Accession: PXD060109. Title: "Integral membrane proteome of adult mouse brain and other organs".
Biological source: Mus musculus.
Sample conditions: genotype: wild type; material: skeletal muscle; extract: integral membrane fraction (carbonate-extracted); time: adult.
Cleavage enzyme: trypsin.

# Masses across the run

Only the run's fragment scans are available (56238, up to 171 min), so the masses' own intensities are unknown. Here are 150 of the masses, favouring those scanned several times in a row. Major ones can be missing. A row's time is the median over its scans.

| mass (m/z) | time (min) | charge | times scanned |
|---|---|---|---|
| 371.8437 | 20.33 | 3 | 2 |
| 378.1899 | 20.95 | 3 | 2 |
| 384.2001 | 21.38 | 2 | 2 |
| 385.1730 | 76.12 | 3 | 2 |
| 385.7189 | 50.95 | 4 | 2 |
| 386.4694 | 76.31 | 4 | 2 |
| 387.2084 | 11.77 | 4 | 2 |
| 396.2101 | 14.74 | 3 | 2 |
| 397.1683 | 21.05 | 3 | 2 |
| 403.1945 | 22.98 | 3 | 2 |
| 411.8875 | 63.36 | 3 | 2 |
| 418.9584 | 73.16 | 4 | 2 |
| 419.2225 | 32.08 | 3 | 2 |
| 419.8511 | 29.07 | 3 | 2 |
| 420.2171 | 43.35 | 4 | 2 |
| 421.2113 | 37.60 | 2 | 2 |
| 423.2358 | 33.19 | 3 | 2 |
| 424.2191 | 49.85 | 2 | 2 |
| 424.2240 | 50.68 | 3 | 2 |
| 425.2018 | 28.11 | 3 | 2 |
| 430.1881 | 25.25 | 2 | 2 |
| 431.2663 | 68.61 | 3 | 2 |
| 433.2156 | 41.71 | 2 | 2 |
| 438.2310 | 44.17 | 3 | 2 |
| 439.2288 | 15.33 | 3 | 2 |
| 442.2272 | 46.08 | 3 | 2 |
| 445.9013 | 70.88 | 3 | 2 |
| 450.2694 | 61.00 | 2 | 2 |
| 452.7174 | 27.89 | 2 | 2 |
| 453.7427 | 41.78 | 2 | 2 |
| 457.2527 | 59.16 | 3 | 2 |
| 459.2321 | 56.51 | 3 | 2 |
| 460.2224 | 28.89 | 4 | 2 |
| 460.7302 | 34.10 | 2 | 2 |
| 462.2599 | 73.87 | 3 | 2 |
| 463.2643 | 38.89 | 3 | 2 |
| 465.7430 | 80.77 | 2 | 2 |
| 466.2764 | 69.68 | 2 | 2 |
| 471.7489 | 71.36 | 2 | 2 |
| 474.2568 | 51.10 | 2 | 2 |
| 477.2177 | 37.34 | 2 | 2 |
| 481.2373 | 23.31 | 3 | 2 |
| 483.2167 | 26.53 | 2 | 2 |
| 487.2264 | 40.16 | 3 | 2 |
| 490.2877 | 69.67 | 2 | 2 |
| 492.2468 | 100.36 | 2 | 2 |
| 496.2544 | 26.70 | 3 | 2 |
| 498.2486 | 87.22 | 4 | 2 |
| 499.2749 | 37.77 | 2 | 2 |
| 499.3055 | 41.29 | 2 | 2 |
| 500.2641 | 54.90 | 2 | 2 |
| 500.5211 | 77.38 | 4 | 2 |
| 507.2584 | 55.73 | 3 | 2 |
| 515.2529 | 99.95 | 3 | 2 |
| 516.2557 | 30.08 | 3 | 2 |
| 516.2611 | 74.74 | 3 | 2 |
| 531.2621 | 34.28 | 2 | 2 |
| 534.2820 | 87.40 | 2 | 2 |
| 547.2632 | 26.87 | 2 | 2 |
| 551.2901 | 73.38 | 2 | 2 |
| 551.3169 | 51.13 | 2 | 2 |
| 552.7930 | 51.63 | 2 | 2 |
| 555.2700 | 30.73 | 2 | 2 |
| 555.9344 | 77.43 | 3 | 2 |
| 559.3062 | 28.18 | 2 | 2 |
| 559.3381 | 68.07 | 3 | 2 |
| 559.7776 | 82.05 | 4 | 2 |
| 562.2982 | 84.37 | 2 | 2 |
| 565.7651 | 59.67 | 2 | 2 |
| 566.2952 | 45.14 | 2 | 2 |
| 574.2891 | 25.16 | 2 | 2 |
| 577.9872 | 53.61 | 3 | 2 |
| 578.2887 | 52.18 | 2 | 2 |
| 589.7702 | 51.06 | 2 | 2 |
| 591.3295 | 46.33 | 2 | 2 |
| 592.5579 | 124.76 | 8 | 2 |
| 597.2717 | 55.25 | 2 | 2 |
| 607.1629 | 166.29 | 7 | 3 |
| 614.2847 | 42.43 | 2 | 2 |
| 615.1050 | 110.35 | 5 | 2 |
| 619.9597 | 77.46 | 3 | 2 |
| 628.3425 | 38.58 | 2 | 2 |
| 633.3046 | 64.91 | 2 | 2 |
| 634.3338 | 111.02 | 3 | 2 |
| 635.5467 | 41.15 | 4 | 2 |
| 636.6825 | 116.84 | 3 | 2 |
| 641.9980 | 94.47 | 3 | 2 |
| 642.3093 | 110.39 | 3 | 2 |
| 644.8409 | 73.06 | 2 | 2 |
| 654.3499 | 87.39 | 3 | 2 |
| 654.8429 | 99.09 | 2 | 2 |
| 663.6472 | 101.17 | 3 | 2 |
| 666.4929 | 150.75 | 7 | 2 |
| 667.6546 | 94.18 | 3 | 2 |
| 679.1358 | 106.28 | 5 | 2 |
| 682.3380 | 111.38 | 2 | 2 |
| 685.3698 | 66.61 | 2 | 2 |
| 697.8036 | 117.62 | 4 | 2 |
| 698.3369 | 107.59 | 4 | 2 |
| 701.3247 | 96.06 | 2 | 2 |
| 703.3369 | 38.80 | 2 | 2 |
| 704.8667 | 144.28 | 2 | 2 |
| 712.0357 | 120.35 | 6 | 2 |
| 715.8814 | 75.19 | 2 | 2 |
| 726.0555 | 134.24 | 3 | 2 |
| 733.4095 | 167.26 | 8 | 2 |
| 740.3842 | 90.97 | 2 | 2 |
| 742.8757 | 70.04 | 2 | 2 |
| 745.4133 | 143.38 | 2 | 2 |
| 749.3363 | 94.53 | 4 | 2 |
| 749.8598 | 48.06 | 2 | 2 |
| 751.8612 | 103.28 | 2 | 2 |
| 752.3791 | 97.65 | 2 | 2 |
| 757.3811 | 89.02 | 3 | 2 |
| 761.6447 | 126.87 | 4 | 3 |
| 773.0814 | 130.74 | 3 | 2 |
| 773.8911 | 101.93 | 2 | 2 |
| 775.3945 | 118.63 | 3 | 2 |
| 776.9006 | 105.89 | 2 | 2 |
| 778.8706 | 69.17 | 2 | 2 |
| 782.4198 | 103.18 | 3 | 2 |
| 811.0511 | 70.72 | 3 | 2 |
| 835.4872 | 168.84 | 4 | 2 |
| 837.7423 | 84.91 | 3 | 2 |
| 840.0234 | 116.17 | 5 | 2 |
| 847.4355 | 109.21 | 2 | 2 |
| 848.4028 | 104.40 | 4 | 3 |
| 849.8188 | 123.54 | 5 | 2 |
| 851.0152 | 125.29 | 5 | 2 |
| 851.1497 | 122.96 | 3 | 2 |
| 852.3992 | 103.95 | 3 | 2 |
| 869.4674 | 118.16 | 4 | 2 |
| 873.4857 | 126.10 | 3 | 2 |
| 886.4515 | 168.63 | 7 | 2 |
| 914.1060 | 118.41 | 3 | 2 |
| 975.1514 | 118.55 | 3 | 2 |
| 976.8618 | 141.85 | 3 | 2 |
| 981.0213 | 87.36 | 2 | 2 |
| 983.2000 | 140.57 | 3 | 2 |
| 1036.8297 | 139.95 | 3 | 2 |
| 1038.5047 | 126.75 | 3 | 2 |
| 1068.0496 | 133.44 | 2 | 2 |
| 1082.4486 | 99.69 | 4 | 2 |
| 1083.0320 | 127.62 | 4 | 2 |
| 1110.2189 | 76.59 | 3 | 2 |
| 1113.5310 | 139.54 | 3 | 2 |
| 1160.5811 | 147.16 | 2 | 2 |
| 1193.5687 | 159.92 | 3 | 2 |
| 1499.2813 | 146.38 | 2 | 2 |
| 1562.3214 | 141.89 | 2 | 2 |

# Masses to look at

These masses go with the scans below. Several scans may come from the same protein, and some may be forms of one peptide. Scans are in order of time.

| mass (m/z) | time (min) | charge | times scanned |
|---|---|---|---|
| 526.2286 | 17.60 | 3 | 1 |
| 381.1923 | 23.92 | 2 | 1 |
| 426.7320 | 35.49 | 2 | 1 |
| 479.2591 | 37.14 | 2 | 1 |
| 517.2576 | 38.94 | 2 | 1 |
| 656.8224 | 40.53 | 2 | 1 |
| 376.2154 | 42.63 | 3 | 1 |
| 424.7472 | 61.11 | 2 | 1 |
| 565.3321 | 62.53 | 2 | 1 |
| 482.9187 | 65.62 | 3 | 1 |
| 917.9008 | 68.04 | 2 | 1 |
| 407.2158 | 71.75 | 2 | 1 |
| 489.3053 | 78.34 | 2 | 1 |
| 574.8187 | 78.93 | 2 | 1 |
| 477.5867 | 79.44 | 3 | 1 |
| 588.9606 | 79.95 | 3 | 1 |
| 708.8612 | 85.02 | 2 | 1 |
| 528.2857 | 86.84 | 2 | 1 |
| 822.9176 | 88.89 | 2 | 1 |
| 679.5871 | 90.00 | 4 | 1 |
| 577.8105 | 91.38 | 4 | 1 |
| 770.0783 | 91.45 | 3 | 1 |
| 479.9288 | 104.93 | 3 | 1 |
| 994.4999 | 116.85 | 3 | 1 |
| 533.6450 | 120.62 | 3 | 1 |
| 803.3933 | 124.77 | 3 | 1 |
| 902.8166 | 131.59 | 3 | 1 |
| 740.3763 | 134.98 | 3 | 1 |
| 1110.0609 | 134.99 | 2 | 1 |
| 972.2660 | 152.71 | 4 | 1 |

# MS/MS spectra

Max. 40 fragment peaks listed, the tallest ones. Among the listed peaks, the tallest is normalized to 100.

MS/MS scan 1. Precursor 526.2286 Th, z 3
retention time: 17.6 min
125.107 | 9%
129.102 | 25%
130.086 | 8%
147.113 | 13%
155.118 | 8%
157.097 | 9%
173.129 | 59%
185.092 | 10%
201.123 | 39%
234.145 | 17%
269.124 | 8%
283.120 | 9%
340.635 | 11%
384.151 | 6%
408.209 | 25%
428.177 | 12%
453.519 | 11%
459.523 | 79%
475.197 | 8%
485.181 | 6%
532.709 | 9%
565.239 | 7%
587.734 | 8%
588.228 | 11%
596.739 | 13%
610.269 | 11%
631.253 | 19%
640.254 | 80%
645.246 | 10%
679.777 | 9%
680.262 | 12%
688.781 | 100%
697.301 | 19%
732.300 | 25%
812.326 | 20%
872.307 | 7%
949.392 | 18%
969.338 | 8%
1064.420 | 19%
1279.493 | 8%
Labelled peaks:
mz,ion
147.113,y1
234.145,y2
408.209,y4
610.269,y6
697.301,y7
812.326,y8
949.392,y9
475.197,y9^2
1064.420,y10
532.709,y10^2
596.739,y11^2
1279.493,y12
640.254,y12^2
688.781,y13^2
459.523,y13^3
732.300,y14^2
201.123,b2
129.102,y1-H2O
130.086,y1-NH3
587.734,y11-H2O^2
588.228,y11-NH3^2
631.253,y12-H2O^2
679.777,y13-H2O^2
173.129,a2
157.097,internal SP-CO
185.092,internal SP
428.177,internal PSQD
565.239,internal PSQDH
680.262,internal PSQDHD
Ranking:
  LSPSQDHDSSDSSSK [99%]
Source protein: Striated muscle-specific serine/threonine-protein kinase (Speg, Q62407)

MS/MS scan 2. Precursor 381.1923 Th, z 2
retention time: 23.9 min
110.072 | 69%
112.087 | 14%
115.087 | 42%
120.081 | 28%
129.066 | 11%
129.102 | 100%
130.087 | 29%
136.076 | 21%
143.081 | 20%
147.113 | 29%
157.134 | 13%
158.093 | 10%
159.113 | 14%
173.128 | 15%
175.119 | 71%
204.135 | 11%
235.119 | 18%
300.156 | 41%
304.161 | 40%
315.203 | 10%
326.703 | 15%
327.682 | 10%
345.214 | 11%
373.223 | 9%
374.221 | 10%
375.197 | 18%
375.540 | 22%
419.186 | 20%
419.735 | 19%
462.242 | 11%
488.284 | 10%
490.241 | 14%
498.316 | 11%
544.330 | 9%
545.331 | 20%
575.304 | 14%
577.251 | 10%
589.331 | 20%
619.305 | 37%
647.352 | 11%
Labelled peaks:
mz,ion
175.119,y1
304.161,y2
419.186,y3
619.305,y5
143.081,b2
158.093,y1-NH3
115.087,a2
112.087,imm R-NH3
Ranking:
  AASLDER [95%]
Source protein: Striated muscle-specific serine/threonine-protein kinase (Speg, Q62407) (or a close relative)

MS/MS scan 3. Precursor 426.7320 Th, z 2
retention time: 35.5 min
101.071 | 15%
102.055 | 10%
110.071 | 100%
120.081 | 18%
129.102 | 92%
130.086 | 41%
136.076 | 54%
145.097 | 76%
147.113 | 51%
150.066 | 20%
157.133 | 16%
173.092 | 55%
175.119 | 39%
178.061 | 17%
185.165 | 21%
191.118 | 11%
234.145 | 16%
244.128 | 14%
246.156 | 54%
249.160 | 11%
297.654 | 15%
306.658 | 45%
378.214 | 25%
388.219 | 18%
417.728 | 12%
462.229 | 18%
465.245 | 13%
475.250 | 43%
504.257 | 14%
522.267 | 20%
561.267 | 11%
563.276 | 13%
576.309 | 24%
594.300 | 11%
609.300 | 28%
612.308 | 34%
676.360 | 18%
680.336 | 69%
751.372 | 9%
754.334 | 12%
Labelled peaks:
mz,ion
147.113,y1
234.145,y2
388.219,y4
475.250,y5
612.308,y6
306.658,y6^2
378.214,b3
465.245,b4
522.267,b5
129.102,y1-H2O
130.086,y1-NH3
594.300,y6-H2O
297.654,y6-H2O^2
504.257,b5-H2O
417.728,prec-H2O^2
110.071,imm H
Ranking:
  (fo)-LVHSGPSK [85%]
Source protein: Alpha-1-syntrophin (Snta1, Q61234)

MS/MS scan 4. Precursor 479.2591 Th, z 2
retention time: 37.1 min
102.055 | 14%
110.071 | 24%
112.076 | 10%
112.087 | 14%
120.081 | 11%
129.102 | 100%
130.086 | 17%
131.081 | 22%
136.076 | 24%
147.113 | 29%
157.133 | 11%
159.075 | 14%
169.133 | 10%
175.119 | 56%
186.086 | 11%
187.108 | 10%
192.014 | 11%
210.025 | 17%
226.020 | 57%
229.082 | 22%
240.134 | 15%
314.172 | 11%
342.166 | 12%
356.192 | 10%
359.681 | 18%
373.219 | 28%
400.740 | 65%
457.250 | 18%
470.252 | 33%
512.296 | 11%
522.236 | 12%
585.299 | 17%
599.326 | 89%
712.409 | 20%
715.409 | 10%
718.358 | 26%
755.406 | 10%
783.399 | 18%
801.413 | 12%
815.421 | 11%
Labelled peaks:
mz,ion
175.119,y1
373.219,y3
400.740,y7^2
229.082,b2
342.166,b3
585.299,b5
783.399,b7
356.192,y3-NH3
512.296,y4-NH3
599.326,y5-NH3
712.409,y6-NH3
314.172,a3
755.406,a7
470.252,prec-H2O^2
102.055,imm E
112.087,imm R-NH3
Ranking:
  (fo)-EALSRPTR [90%]
Source protein: Alpha-1-syntrophin (Snta1, Q61234)

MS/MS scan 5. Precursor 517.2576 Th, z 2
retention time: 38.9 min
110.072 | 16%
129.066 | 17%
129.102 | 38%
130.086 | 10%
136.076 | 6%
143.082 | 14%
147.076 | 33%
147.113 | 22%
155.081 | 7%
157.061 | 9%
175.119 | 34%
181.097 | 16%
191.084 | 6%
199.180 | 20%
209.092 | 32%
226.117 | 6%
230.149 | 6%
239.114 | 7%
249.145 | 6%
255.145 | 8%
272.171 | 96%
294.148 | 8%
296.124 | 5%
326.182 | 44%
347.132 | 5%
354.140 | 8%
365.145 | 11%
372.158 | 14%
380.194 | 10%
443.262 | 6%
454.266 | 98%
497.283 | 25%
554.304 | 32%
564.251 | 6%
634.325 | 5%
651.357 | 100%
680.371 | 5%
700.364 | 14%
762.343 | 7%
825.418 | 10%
Labelled peaks:
mz,ion
175.119,y1
272.171,y2
497.283,y4
554.304,y5
651.357,y6
326.182,y6^2
825.418,y8
209.092,b2
296.124,b3
762.343,b8
255.145,y2-NH3
634.325,y6-NH3
191.084,b2-H2O
365.145,b4-H2O
181.097,a2
155.081,internal PG
226.117,internal PQ
380.194,internal PGPQ
Ranking:
  (pyro)-QPSSPGPQPR [99%]
Source protein: Alpha-1-syntrophin (Snta1, Q61234)

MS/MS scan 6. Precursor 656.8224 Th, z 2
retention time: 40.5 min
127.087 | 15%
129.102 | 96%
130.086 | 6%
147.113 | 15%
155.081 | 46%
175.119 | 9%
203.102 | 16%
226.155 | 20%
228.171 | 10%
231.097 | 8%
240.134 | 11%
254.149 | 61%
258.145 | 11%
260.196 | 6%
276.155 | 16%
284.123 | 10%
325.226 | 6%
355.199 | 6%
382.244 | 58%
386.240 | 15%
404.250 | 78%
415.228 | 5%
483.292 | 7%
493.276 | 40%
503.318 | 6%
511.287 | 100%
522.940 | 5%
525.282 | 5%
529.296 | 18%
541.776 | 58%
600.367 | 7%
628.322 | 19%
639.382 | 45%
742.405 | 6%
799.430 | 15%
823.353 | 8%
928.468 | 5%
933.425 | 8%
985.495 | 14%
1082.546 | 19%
Labelled peaks:
mz,ion
147.113,y1
260.196,y2
742.405,y6
799.430,y7
928.468,y8
985.495,y9
1082.546,y10
541.776,y10^2
231.097,b2
129.102,y1-H2O
130.086,y1-NH3
203.102,a2
284.123,internal EPG
Ranking:
  TEPGEGPQQEIK [99%]
Source protein: Striated muscle-specific serine/threonine-protein kinase (Speg, Q62407)

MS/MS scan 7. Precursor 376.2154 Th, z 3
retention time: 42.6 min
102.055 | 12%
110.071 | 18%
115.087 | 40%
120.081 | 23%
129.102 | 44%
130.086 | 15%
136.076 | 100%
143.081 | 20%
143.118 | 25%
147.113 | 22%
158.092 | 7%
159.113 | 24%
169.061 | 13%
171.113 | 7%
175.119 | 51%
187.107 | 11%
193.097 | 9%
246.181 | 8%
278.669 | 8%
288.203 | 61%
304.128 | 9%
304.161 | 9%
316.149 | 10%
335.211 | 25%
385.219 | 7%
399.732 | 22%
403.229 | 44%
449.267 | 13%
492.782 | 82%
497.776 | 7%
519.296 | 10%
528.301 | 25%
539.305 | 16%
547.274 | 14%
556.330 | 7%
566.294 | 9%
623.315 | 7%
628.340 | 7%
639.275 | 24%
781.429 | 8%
Labelled peaks:
mz,ion
175.119,y1
556.330,y4
278.669,y4^2
335.211,y5^2
399.732,y6^2
449.267,y7^2
492.782,y8^2
528.301,y9^2
143.081,b2
158.092,y1-NH3
539.305,y4-NH3
781.429,y6-NH3
519.296,y9-H2O^2
115.087,a2
316.149,internal SVE
102.055,imm E
Ranking:
  AASVELPQRR [99%]
Source protein: Striated muscle-specific serine/threonine-protein kinase (Speg, Q62407)

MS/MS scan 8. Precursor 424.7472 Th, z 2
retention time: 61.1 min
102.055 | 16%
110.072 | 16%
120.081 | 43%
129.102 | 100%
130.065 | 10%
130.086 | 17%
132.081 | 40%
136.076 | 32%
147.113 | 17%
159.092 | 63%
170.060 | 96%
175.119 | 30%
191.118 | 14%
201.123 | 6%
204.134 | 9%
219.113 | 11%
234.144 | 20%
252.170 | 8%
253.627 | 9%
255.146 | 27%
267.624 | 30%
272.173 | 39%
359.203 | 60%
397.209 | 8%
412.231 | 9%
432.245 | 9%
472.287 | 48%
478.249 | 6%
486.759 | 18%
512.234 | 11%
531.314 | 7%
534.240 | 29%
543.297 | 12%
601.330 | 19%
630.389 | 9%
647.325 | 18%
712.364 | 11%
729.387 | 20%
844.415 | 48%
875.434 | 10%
Labelled peaks:
mz,ion
147.113,y1
204.134,y2
432.245,y4
531.314,y5
219.113,b2
129.102,y1-H2O
130.086,y1-NH3
191.118,a2
102.055,imm E
120.081,imm F
Ranking:
  FAVVVEGK [85%]
Source protein: Striated muscle-specific serine/threonine-protein kinase (Speg, Q62407)

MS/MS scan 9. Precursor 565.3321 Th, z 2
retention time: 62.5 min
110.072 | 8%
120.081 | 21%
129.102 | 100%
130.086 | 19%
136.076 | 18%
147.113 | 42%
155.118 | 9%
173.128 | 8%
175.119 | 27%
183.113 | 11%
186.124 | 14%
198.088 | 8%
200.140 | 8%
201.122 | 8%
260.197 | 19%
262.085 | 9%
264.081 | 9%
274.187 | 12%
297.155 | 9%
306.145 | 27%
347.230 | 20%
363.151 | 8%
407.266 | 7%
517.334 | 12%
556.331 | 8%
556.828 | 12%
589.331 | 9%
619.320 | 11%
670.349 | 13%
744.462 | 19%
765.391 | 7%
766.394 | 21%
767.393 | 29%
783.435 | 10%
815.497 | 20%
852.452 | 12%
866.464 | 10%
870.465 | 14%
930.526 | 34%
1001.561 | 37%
Labelled peaks:
mz,ion
147.113,y1
260.197,y2
347.230,y3
517.334,y5
744.462,y8
815.497,y9
930.526,y10
1001.561,y11
200.140,b2
670.349,b8
783.435,b9
870.465,b10
129.102,y1-H2O
130.086,y1-NH3
183.113,b2-NH3
297.155,b3-H2O
852.452,b10-H2O
556.331,prec-H2O^2
173.128,internal IS-CO
201.122,internal IS
Ranking:
  KADAGGLGISIK [99%]
Source protein: Alpha-1-syntrophin (Snta1, Q61234)

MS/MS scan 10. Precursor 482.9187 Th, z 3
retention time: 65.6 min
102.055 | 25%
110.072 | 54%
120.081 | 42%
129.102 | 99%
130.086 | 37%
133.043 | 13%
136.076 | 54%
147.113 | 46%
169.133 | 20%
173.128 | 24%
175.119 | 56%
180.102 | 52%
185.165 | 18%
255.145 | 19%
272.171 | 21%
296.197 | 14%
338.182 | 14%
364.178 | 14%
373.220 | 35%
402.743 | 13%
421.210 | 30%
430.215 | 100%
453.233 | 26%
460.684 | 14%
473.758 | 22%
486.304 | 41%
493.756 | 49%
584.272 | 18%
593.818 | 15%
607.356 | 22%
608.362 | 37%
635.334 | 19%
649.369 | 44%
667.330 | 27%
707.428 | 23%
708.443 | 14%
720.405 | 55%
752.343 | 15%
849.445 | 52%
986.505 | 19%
Labelled peaks:
mz,ion
175.119,y1
272.171,y2
373.220,y3
486.304,y4
649.369,y5
720.405,y6
849.445,y7
986.505,y8
493.756,y8^2
593.818,y10^2
667.330,y11^2
364.178,b6^2
255.145,y2-NH3
635.334,y11-CH4SO^2
338.182,internal SLH
102.055,imm E
110.072,imm H
136.076,imm Y
Ranking:
  LM(ox)SLHEAYITPR [99%]
Source protein: Striated muscle-specific serine/threonine-protein kinase (Speg, Q62407)

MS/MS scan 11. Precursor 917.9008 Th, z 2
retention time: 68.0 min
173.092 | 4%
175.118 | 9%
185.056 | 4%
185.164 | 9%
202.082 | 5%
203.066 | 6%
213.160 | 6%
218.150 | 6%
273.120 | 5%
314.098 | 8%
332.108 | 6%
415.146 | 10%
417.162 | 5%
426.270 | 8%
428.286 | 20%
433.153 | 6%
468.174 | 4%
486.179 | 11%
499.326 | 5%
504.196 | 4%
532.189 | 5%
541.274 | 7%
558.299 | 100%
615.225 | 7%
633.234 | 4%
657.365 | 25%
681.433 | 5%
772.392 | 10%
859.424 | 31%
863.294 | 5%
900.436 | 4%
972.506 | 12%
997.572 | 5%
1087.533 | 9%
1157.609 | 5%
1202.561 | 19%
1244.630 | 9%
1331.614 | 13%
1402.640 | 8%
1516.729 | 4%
Labelled peaks:
mz,ion
175.118,y1
558.299,y5
657.365,y6
772.392,y7
859.424,y8
972.506,y9
1087.533,y10
1202.561,y11
1331.614,y12
1402.640,y13
203.066,b2
332.108,b3
433.153,b4
504.196,b5
633.234,b6
863.294,b8
541.274,y5-NH3
185.056,b2-H2O
314.098,b3-H2O
415.146,b4-H2O
486.179,b5-H2O
615.225,b6-H2O
173.092,internal TA
417.162,internal TAED
Ranking:
  DSETAEDDISDVPGTQR [99%]
Source protein: Striated muscle-specific serine/threonine-protein kinase (Speg, Q62407)

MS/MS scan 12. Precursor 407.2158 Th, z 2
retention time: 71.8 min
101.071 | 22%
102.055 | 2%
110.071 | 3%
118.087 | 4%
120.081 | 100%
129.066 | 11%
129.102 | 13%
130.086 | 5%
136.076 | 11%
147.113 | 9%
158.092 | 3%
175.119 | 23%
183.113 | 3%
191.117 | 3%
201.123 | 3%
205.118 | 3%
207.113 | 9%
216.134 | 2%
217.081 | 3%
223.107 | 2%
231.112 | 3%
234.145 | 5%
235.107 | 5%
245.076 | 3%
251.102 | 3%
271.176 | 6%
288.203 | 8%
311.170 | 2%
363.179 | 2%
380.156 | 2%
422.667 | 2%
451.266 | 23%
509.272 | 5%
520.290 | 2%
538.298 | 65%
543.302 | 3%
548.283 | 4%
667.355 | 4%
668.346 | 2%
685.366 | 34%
Labelled peaks:
mz,ion
175.119,y1
288.203,y2
451.266,y3
538.298,y4
685.366,y5
129.066,b2
158.092,y1-NH3
271.176,y2-NH3
520.290,y4-H2O
667.355,y5-H2O
101.071,a2
207.113,internal FS-CO
223.107,internal SY-CO
235.107,internal FS
251.102,internal SY
120.081,imm F
136.076,imm Y
Ranking:
  GAFSYLR [99%]
Source protein: Striated muscle-specific serine/threonine-protein kinase (Speg, Q62407)

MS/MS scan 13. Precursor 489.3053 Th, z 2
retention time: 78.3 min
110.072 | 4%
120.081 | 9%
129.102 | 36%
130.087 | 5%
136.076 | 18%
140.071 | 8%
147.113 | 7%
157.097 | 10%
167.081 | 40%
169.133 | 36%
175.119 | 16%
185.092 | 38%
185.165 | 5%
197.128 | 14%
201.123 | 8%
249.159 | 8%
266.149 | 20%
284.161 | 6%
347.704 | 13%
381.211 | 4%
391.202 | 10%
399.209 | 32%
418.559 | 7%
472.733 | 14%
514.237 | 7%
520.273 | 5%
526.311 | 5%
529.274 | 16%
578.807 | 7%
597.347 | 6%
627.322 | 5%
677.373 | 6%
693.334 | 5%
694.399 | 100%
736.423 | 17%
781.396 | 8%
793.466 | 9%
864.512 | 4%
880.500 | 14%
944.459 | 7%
Labelled peaks:
mz,ion
147.113,y1
736.423,y6
864.512,y7
129.102,y1-H2O
130.087,y1-NH3
120.081,imm F
Ranking:
  LKDLTFLK [90%]
Source protein: Predicted gene, 58354 (Gm58354, A0AAQ4VMW9)

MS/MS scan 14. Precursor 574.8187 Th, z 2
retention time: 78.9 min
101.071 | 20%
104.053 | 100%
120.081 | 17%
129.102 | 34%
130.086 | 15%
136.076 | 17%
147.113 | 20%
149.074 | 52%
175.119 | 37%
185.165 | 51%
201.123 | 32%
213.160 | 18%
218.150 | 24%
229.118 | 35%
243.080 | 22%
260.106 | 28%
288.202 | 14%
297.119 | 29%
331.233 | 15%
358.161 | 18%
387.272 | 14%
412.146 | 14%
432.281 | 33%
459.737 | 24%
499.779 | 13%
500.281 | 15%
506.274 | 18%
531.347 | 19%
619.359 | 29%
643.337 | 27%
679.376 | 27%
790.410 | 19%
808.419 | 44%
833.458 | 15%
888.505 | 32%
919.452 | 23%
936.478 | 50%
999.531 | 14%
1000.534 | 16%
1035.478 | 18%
Labelled peaks:
mz,ion
175.119,y1
288.202,y2
387.272,y3
679.376,y5
808.419,y6
936.478,y7
213.160,b2
790.410,y6-H2O
919.452,y7-NH3
459.737,y7-H2O^2
185.165,a2
101.071,imm Q
136.076,imm Y
Ranking:
  VLQEYEVLR [99%]
Source protein: Striated muscle-specific serine/threonine-protein kinase (Speg, Q62407)
Likely co-fragmented peptide: MQEDLVTLAK [z=2] - y1 147.113, y2 218.150, b2 260.106, y3 331.233, y4 432.281, y5 531.347, y8 888.505

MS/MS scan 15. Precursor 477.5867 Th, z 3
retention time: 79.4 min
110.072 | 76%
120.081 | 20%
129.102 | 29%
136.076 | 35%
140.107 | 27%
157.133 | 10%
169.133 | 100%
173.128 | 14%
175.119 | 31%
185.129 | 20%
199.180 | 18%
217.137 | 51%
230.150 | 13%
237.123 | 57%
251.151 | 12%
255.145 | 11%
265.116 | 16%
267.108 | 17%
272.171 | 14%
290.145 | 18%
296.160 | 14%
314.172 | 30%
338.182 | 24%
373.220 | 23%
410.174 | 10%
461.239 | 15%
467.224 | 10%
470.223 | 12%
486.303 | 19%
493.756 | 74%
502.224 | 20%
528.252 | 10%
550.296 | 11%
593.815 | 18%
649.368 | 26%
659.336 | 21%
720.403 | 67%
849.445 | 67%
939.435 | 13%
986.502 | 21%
Compared with scan 10, this peptide measures about 16.00 Da lighter. Shared peaks include that scan's y3, y4, y5, y6, y7, y8, y8^2 and y10^2. Moved by the same mass, divided by the ion's charge: that scan's y11^2 to 659.336.
Labelled peaks:
mz,ion
175.119,y1
272.171,y2
373.220,y3
486.303,y4
649.368,y5
720.403,y6
849.445,y7
986.502,y8
493.756,y8^2
550.296,y9^2
593.815,y10^2
659.336,y11^2
255.145,y2-NH3
217.137,a2
251.151,internal LH
267.108,internal HE
338.182,internal SLH
467.224,internal SLHE
110.072,imm H
136.076,imm Y
Ranking:
  LMSLHEAYITPR [99%]
Source protein: Striated muscle-specific serine/threonine-protein kinase (Speg, Q62407)

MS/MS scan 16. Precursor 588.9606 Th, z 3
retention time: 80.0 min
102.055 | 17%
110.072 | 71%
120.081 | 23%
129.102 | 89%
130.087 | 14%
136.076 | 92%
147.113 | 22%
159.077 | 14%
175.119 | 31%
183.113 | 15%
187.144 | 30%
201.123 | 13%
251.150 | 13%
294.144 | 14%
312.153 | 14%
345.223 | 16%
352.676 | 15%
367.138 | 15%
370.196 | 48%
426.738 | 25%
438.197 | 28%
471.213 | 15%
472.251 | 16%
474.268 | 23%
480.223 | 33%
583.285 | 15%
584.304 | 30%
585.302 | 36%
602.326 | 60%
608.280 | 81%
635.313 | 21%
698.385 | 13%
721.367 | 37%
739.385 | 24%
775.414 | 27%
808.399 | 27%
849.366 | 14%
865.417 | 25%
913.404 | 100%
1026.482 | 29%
Labelled peaks:
mz,ion
175.119,y1
345.223,y3
474.268,y4
602.326,y5
739.385,y6
370.196,y6^2
426.738,y7^2
472.251,b4
635.313,b5
913.404,b7
1026.482,b8
585.302,y5-NH3
721.367,y6-H2O
583.285,prec-NH3^3
183.113,internal LS-H2O
201.123,internal LS
251.150,internal IH
102.055,imm E
110.072,imm H
136.076,imm Y
Ranking:
  RLSDYYDIHQEIGR [99%]
Source protein: Striated muscle-specific serine/threonine-protein kinase (Speg, Q62407)

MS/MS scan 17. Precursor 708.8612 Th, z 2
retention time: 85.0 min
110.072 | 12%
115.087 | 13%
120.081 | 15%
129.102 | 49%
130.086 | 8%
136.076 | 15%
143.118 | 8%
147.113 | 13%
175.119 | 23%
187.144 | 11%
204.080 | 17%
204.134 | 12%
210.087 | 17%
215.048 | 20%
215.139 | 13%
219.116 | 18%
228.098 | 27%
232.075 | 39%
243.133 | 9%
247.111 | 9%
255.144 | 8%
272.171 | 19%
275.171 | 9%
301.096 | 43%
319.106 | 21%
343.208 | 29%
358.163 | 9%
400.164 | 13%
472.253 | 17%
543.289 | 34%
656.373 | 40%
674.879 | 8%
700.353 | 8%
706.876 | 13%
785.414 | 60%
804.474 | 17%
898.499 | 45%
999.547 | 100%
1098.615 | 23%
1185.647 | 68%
Labelled peaks:
mz,ion
175.119,y1
272.171,y2
343.208,y3
472.253,y4
543.289,y5
656.373,y6
785.414,y7
898.499,y8
999.547,y9
1098.615,y10
1185.647,y11
232.075,b2
319.106,b3
255.144,y2-NH3
301.096,b3-H2O
400.164,b4-H2O
204.080,a2
700.353,prec-NH3^2
187.144,internal TL-CO
215.139,internal TL
243.133,internal LE
Ranking:
  AC(cam)SVTLELAEAPR [99%]
Source protein: Striated muscle-specific serine/threonine-protein kinase (Speg, Q62407)

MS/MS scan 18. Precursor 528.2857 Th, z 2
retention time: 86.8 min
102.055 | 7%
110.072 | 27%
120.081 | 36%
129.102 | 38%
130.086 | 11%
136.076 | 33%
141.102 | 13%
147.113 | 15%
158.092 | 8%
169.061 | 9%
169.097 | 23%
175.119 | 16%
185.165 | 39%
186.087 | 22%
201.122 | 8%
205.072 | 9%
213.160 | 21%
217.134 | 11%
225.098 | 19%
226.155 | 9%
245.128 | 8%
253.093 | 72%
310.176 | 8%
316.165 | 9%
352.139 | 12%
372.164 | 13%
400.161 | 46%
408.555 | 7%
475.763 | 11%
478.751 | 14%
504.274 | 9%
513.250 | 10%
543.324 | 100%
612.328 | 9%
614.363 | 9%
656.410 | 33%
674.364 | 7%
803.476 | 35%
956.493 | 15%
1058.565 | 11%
Labelled peaks:
mz,ion
147.113,y1
310.176,y2
674.364,y6
956.493,y9
478.751,y9^2
130.086,y1-NH3
129.102,a2
226.155,a3
110.072,imm H
136.076,imm Y
Ranking:
  VGPQHAGVYK [80%]
Source protein: Striated muscle-specific serine/threonine-protein kinase (Speg, Q62407), if the peptide is right

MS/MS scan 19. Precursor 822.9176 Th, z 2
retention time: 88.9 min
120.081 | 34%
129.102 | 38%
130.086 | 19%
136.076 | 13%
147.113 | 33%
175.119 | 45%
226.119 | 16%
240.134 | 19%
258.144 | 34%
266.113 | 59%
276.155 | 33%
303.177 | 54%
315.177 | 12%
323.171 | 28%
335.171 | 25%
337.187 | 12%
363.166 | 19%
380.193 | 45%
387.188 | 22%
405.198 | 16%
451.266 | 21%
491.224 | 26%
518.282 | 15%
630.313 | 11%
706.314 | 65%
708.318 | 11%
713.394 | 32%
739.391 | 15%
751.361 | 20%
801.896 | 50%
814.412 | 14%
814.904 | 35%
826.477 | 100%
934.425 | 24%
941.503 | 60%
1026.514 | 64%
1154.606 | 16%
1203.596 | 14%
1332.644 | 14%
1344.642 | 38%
Labelled peaks:
mz,ion
147.113,y1
276.155,y2
405.198,y3
518.282,y4
1026.514,y8
1154.606,y9
266.113,b3
363.166,b4
491.224,b5
129.102,y1-H2O
130.086,y1-NH3
258.144,y2-H2O
387.188,y3-H2O
335.171,a4
323.171,internal PPQ
380.193,internal GPPQ
451.266,internal PPQK
751.361,internal PYTFLE
120.081,imm F
136.076,imm Y
Ranking:
  (pyro)-QGPPQKPYTFLEEK [99%]
Source protein: Striated muscle-specific serine/threonine-protein kinase (Speg, Q62407)

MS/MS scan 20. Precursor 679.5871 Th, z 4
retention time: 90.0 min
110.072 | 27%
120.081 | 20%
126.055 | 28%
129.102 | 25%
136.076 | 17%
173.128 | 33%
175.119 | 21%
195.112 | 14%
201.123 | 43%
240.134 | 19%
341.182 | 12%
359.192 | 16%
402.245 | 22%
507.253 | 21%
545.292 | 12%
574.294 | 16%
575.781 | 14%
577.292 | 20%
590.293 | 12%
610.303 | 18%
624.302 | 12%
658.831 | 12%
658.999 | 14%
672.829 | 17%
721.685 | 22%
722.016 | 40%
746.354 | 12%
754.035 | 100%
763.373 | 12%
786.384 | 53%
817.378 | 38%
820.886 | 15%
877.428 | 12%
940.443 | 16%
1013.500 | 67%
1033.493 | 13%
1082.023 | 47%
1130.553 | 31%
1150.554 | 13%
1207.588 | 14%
Labelled peaks:
mz,ion
175.119,y1
402.245,y3
574.294,y5
817.378,y7
1013.500,y9
507.253,y9^2
1150.554,y10
575.781,y10^2
1207.588,y11
746.354,y13^2
940.443,y16^2
1033.493,y18^2
1082.023,y19^2
721.685,y19^3
1130.553,y20^2
754.035,y20^3
786.384,y21^3
201.123,b2
359.192,b4
240.134,b3-H2O
341.182,b4-H2O
173.128,a2
195.112,internal PP
110.072,imm H
120.081,imm F
722.016,y19^3 13C
Ranking:
  ISGTPPPSVTWTHFGHPVNEGDNLR [99%]
Source protein: Striated muscle-specific serine/threonine-protein kinase (Speg, Q62407)

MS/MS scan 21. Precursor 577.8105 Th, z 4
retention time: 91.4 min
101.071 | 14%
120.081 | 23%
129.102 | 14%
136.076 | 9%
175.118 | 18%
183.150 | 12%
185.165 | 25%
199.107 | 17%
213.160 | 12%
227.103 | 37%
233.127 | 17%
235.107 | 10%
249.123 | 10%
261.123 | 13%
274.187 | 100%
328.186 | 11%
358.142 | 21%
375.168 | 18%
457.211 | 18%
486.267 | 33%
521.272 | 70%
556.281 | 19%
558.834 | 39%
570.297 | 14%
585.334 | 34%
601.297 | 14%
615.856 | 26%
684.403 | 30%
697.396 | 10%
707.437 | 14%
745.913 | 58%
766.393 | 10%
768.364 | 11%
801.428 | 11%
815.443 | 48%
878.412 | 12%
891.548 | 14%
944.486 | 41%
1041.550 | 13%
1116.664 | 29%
Labelled peaks:
mz,ion
175.118,y1
707.437,y6
891.548,y8
1116.664,y10
558.834,y10^2
615.856,y11^2
697.396,y12^2
745.913,y13^2
213.160,b2
328.186,b3
801.428,y14-NH3^2
601.297,b6-H2O
185.165,a2
375.168,internal PYN
101.071,imm Q
120.081,imm F
136.076,imm Y
Ranking:
  IVDFGSAQPYNPQALKPLGHR [90%]
Source protein: Striated muscle-specific serine/threonine-protein kinase (Speg, Q62407)
Likely co-fragmented peptide: IPEMVVPDVR [z=2] - y2 274.187, y4 486.267, b5 570.297, y5 585.334, y6 684.403, y7 815.443, y8 944.486

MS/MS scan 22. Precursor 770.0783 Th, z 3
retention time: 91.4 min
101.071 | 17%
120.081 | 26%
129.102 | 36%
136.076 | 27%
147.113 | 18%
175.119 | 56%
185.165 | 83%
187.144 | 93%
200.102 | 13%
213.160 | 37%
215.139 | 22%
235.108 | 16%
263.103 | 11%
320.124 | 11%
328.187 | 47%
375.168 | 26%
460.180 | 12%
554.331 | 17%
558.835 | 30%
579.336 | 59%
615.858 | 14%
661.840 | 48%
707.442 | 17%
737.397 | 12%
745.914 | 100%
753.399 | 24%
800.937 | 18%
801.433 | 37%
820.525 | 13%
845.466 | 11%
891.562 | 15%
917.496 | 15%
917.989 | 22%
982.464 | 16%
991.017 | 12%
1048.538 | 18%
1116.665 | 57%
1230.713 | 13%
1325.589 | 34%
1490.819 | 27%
The same neutral mass as scan 21, in a different charge state and at about the same time. The peaks in common include that scan's b3, y1, y6, y8, y10, y10^2, y11^2 and y13^2.
Labelled peaks:
mz,ion
175.119,y1
579.336,y5
707.442,y6
820.525,y7
891.562,y8
1116.665,y10
558.835,y10^2
1230.713,y11
615.858,y11^2
1490.819,y13
745.914,y13^2
845.466,y15^2
917.496,y17^2
991.017,y18^2
1048.538,y19^2
213.160,b2
328.187,b3
737.397,y13-NH3^2
801.433,y14-NH3^2
185.165,a2
200.102,internal AQ
235.108,internal DF-CO
263.103,internal DF
320.124,internal DFG
375.168,internal PYN
101.071,imm Q
120.081,imm F
136.076,imm Y
Ranking:
  IVDFGSAQPYNPQALKPLGHR [99%]
Source protein: Striated muscle-specific serine/threonine-protein kinase (Speg, Q62407)

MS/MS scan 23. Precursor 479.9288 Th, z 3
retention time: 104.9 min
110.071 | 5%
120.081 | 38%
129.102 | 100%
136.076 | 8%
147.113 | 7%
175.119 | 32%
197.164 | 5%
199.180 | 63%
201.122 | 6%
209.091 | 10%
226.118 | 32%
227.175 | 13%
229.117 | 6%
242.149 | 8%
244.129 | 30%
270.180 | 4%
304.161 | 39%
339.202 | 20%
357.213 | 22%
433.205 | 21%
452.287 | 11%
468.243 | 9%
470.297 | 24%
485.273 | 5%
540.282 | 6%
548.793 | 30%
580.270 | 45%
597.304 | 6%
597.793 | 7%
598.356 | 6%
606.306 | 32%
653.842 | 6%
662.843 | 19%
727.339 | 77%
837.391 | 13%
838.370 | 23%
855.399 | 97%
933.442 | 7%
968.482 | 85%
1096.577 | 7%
Labelled peaks:
mz,ion
175.119,y1
304.161,y2
433.205,y3
580.270,y4
727.339,y5
855.399,y6
968.482,y7
1096.577,y8
548.793,y8^2
606.306,y9^2
662.843,y10^2
227.175,b2
470.297,b4
837.391,y6-H2O
838.370,y6-NH3
540.282,y8-NH3^2
597.304,y9-H2O^2
597.793,y9-NH3^2
653.842,y10-H2O^2
452.287,b4-H2O
199.180,a2
201.122,internal LD-CO
229.117,internal LD
242.149,internal LQ
244.129,internal DK
357.213,internal LDK
485.273,internal DKLQ
120.081,imm F
Ranking:
  ILDKLQFFEER [99%]
Source protein: Striated muscle-specific serine/threonine-protein kinase (Speg, Q62407)

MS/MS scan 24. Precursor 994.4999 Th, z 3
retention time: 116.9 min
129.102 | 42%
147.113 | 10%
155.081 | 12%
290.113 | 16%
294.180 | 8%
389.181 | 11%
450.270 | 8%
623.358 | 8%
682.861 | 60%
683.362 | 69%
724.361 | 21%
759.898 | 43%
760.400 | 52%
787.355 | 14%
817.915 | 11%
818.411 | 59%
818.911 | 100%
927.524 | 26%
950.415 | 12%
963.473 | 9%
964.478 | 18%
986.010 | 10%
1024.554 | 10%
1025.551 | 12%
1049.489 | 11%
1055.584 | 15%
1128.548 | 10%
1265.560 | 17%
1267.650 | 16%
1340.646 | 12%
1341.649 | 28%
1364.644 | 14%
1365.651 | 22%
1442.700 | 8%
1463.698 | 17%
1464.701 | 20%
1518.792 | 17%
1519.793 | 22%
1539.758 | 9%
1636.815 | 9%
Labelled peaks:
mz,ion
927.524,y9
1055.584,y11
682.861,y14^2
1518.792,y16
759.898,y16^2
787.355,b7
950.415,b8
1049.489,b9
1265.560,b11
1463.698,b13
683.362,y14^2 13C
760.400,y16^2 13C
1464.701,b13 13C
1519.793,y16 13C
Ranking:
  AAC(cam)YAHLYVTDVVPGPPDGAPEVVAVTGR [90%]
Source protein: Striated muscle-specific serine/threonine-protein kinase (Speg, Q62407)

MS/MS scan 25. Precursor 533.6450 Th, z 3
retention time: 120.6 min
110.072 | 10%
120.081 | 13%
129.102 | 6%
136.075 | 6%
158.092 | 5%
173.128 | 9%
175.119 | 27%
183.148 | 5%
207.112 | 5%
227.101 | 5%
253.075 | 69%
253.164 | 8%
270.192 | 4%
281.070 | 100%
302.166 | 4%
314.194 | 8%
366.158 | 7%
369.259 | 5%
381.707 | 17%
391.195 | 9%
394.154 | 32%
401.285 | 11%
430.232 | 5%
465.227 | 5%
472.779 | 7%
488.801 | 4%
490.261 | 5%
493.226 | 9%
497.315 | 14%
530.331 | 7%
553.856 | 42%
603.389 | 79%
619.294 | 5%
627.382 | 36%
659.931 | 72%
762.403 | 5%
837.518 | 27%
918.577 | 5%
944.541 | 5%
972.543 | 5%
Labelled peaks:
mz,ion
175.119,y1
401.285,y3
530.331,y4
627.382,y5
314.194,y5^2
837.518,y7
497.315,y8^2
553.856,y9^2
603.389,y10^2
659.931,y11^2
281.070,b2
394.154,b3
493.226,b4
762.403,b6
381.707,b6^2
430.232,b7^2
972.543,b8
158.092,y1-NH3
270.192,y2-H2O
488.801,y8-NH3^2
253.075,a2
366.158,a3
465.227,a4
227.101,internal PE
369.259,internal VLR
110.072,imm H
Ranking:
  C(pyrocam)HLVLRPIPELLR [75%]
Source protein: Striated muscle-specific serine/threonine-protein kinase (Speg, Q62407), if the peptide is right

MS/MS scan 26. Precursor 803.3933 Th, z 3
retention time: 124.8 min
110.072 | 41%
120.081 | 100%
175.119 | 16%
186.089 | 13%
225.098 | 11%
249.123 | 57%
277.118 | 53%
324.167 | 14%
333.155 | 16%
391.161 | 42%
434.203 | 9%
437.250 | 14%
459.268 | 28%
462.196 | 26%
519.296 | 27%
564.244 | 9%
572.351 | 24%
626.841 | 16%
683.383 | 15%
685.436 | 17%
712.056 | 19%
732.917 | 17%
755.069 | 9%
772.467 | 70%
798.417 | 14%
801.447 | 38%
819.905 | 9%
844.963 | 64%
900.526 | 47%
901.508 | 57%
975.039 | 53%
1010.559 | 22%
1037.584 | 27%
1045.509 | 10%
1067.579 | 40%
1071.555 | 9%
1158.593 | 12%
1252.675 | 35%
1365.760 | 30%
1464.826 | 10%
Labelled peaks:
mz,ion
175.119,y1
1071.555,y9
1158.593,y10
110.072,imm H
120.081,imm F
Ranking:
  (fo)-HGVDTHLFSVESPQELAAWTR [10%]
  EYYDHQRMQATRQEAIAAAR [10%]
  HGVDTHLFS(fo)VESPQELAAWTR [10%]
  HGVDT(fo)HLFSVESPQELAAWTR [5%]
Source protein: Alpha-1-syntrophin (Snta1, Q61234), if the peptide is right

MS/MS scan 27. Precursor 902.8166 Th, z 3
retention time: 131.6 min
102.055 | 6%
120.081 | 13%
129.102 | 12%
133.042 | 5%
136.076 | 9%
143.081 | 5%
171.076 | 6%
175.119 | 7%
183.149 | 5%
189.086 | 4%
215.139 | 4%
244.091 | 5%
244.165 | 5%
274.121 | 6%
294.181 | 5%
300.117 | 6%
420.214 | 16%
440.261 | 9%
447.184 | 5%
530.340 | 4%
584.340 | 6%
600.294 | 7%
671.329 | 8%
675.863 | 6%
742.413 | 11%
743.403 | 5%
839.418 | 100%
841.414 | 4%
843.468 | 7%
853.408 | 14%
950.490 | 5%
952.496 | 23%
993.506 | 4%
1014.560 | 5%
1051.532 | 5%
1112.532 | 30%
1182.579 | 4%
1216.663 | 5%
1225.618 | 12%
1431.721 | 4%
Labelled peaks:
mz,ion
175.119,y1
440.261,y4
600.294,y5
671.329,y6
839.418,y8
420.214,y8^2
952.496,y9
1112.532,y10
1225.618,y11
584.340,b5
675.863,b13-H2O^2
143.081,internal AA
215.139,internal TL
244.091,internal DQ
274.121,internal LC(cam)
102.055,imm E
133.042,imm C(cam)
Ranking:
  LKDQVLLEGEAATLLC(cam)LPAAC(cam)PAPR [90%]
Source protein: Striated muscle-specific serine/threonine-protein kinase (Speg, Q62407)

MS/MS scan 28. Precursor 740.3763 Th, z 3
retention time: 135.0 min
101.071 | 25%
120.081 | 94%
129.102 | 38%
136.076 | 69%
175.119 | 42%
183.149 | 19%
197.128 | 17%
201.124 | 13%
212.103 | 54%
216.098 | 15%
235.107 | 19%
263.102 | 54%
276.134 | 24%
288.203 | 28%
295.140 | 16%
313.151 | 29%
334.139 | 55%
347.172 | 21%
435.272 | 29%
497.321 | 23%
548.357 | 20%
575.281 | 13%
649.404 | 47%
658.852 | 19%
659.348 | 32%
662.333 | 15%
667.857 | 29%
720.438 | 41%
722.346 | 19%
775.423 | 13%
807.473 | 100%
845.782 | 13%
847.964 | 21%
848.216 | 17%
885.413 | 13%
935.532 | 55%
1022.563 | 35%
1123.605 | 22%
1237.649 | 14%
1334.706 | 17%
Labelled peaks:
mz,ion
175.119,y1
288.203,y2
435.272,y3
548.357,y4
649.404,y5
720.438,y6
807.473,y7
935.532,y8
1022.563,y9
1123.605,y10
1237.649,y11
1334.706,y12
667.857,y12^2
263.102,b2
334.139,b3
722.346,b6
885.413,b7
658.852,y12-H2O^2
659.348,y12-NH3^2
235.107,a2
212.103,internal PN
216.098,internal NT
276.134,internal FQ
295.140,internal PNT-H2O
313.151,internal PNT
347.172,internal AFQ
101.071,imm Q
120.081,imm F
136.076,imm Y
Ranking:
  FDAFQLYPNTSQSATLFLR [99%]
Source protein: Striated muscle-specific serine/threonine-protein kinase (Speg, Q62407)

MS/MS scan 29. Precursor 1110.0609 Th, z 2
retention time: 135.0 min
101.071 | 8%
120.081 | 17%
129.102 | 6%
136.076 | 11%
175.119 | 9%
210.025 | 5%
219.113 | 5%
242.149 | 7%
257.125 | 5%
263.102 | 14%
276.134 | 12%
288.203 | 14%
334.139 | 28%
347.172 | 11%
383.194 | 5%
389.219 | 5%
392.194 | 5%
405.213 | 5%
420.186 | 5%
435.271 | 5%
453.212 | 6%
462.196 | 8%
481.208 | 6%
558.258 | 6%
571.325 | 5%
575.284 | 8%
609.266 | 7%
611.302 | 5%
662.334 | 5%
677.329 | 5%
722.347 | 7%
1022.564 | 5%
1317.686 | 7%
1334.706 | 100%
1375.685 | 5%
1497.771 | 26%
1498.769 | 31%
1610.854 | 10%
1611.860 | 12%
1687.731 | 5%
The same neutral mass as scan 28, at another charge and at about the same time. Shared peaks include scan 28's b2, b3, b6, y1, y2, y3, y9 and y12.
Labelled peaks:
mz,ion
175.119,y1
288.203,y2
435.271,y3
1022.564,y9
1334.706,y12
1497.771,y13
1610.854,y14
263.102,b2
334.139,b3
481.208,b4
609.266,b5
722.347,b6
1317.686,y12-NH3
453.212,a4
219.113,internal AF
242.149,internal QL
276.134,internal FQ
347.172,internal AFQ
389.219,internal FQL
405.213,internal QLY
462.196,internal DAFQ
101.071,imm Q
120.081,imm F
136.076,imm Y
1498.769,y13 13C
1611.860,y14 13C
Ranking:
  FDAFQLYPNTSQSATLFLR [99%]
Source protein: Striated muscle-specific serine/threonine-protein kinase (Speg, Q62407)

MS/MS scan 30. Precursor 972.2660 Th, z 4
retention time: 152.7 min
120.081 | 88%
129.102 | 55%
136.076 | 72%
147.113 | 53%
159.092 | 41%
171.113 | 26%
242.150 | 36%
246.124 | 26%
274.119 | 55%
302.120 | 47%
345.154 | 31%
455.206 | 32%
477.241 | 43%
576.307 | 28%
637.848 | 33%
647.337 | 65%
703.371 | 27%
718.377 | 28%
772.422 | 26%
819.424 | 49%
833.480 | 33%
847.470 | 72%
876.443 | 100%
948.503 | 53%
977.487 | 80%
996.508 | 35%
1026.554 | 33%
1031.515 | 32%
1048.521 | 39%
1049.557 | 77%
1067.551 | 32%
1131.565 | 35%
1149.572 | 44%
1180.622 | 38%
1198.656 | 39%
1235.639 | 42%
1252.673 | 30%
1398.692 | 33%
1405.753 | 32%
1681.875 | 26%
Labelled peaks:
mz,ion
147.113,y1
647.337,y6
718.377,y7
819.424,y8
876.443,y9
977.487,y10
1048.521,y11
1149.572,y12
274.119,b2
345.154,b3
1026.554,b10
129.102,y1-H2O
1031.515,y11-NH3
1131.565,y12-H2O
455.206,b5-H2O
246.124,a2
171.113,internal IG
242.150,internal IQ
120.081,imm F
159.092,imm W
Ranking:
  SWAGAIQAQIGTFIPWVKDELQALLTATGTAGSQDIK [90%]
Source protein: Alpha-1-syntrophin (Snta1, Q61234)

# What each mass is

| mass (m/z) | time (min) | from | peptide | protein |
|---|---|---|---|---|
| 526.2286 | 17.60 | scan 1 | LSPSQDHDSSDSSSK | Speg |
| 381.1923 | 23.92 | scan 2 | AASLDER | Speg (or a close relative) |
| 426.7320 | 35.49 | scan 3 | (fo)-LVHSGPSK | Snta1 |
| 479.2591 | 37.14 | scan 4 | (fo)-EALSRPTR | Snta1 |
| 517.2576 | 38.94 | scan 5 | (pyro)-QPSSPGPQPR | Snta1 |
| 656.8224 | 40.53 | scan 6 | TEPGEGPQQEIK | Speg |
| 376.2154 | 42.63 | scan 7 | AASVELPQRR | Speg |
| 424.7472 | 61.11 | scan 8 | FAVVVEGK | Speg |
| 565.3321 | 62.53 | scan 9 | KADAGGLGISIK | Snta1 |
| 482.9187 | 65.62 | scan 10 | LM(ox)SLHEAYITPR | Speg |
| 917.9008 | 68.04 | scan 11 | DSETAEDDISDVPGTQR | Speg |
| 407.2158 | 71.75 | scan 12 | GAFSYLR | Speg |
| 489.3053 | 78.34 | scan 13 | LKDLTFLK | Predicted gene, 58354 (A0AAQ4VMW9) |
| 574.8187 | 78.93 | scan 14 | VLQEYEVLR | Speg |
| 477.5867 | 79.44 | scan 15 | LMSLHEAYITPR | Speg |
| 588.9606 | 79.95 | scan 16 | RLSDYYDIHQEIGR | Speg |
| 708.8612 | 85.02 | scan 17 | AC(cam)SVTLELAEAPR | Speg |
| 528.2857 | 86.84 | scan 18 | VGPQHAGVYK (uncertain) | Speg, if the peptide is right |
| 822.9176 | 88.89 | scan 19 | (pyro)-QGPPQKPYTFLEEK | Speg |
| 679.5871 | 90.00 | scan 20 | ISGTPPPSVTWTHFGHPVNEGDNLR | Speg |
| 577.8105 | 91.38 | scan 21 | IVDFGSAQPYNPQALKPLGHR | Speg |
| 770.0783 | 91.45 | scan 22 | IVDFGSAQPYNPQALKPLGHR | Speg |
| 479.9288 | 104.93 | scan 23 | ILDKLQFFEER | Speg |
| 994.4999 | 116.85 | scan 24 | AAC(cam)YAHLYVTDVVPGPPDGAPEVVAVTGR | Speg |
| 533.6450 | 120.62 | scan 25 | C(pyrocam)HLVLRPIPELLR (uncertain) | Speg, if the peptide is right |
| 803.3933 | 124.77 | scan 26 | (fo)-HGVDTHLFSVESPQELAAWTR (only a guess) | Snta1, if the peptide is right |
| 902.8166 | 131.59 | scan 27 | LKDQVLLEGEAATLLC(cam)LPAAC(cam)PAPR | Speg |
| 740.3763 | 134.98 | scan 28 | FDAFQLYPNTSQSATLFLR | Speg |
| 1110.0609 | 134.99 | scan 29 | FDAFQLYPNTSQSATLFLR | Speg |
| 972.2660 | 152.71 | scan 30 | SWAGAIQAQIGTFIPWVKDELQALLTATGTAGSQDIK | Snta1 |

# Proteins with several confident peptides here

- Scans 1, 2, 6, 7, 8, 10, 11, 12, 14, 15, 16, 17, 19, 20, 21, 22, 23, 24, 27, 28 and 29: 18 peptides of Striated muscle-specific serine/threonine-protein kinase (Speg, Q62407). These scans cover residues 132-148, 404-414, 479-485, 585-596, 857-871, 1092-1116, 1274-1302, 1479-1491, 1509-1516, 1601-1621, 2040-2049, 2593-2617, 2954-2967, 3002-3010, 3017-3028, 3096-3116 and 3173-3191 of its 3262 residues. 1 of the peptides could also come from a close relative. Scans 18 and 25 may belong here too.
- Scans 3, 4, 5, 9 and 30: 5 peptides of Alpha-1-syntrophin (Snta1, Q61234). These scans cover residues 86-97, 192-201, 253-289, 326-333 and 346-353 of its 503 residues. Scan 26 may belong here too.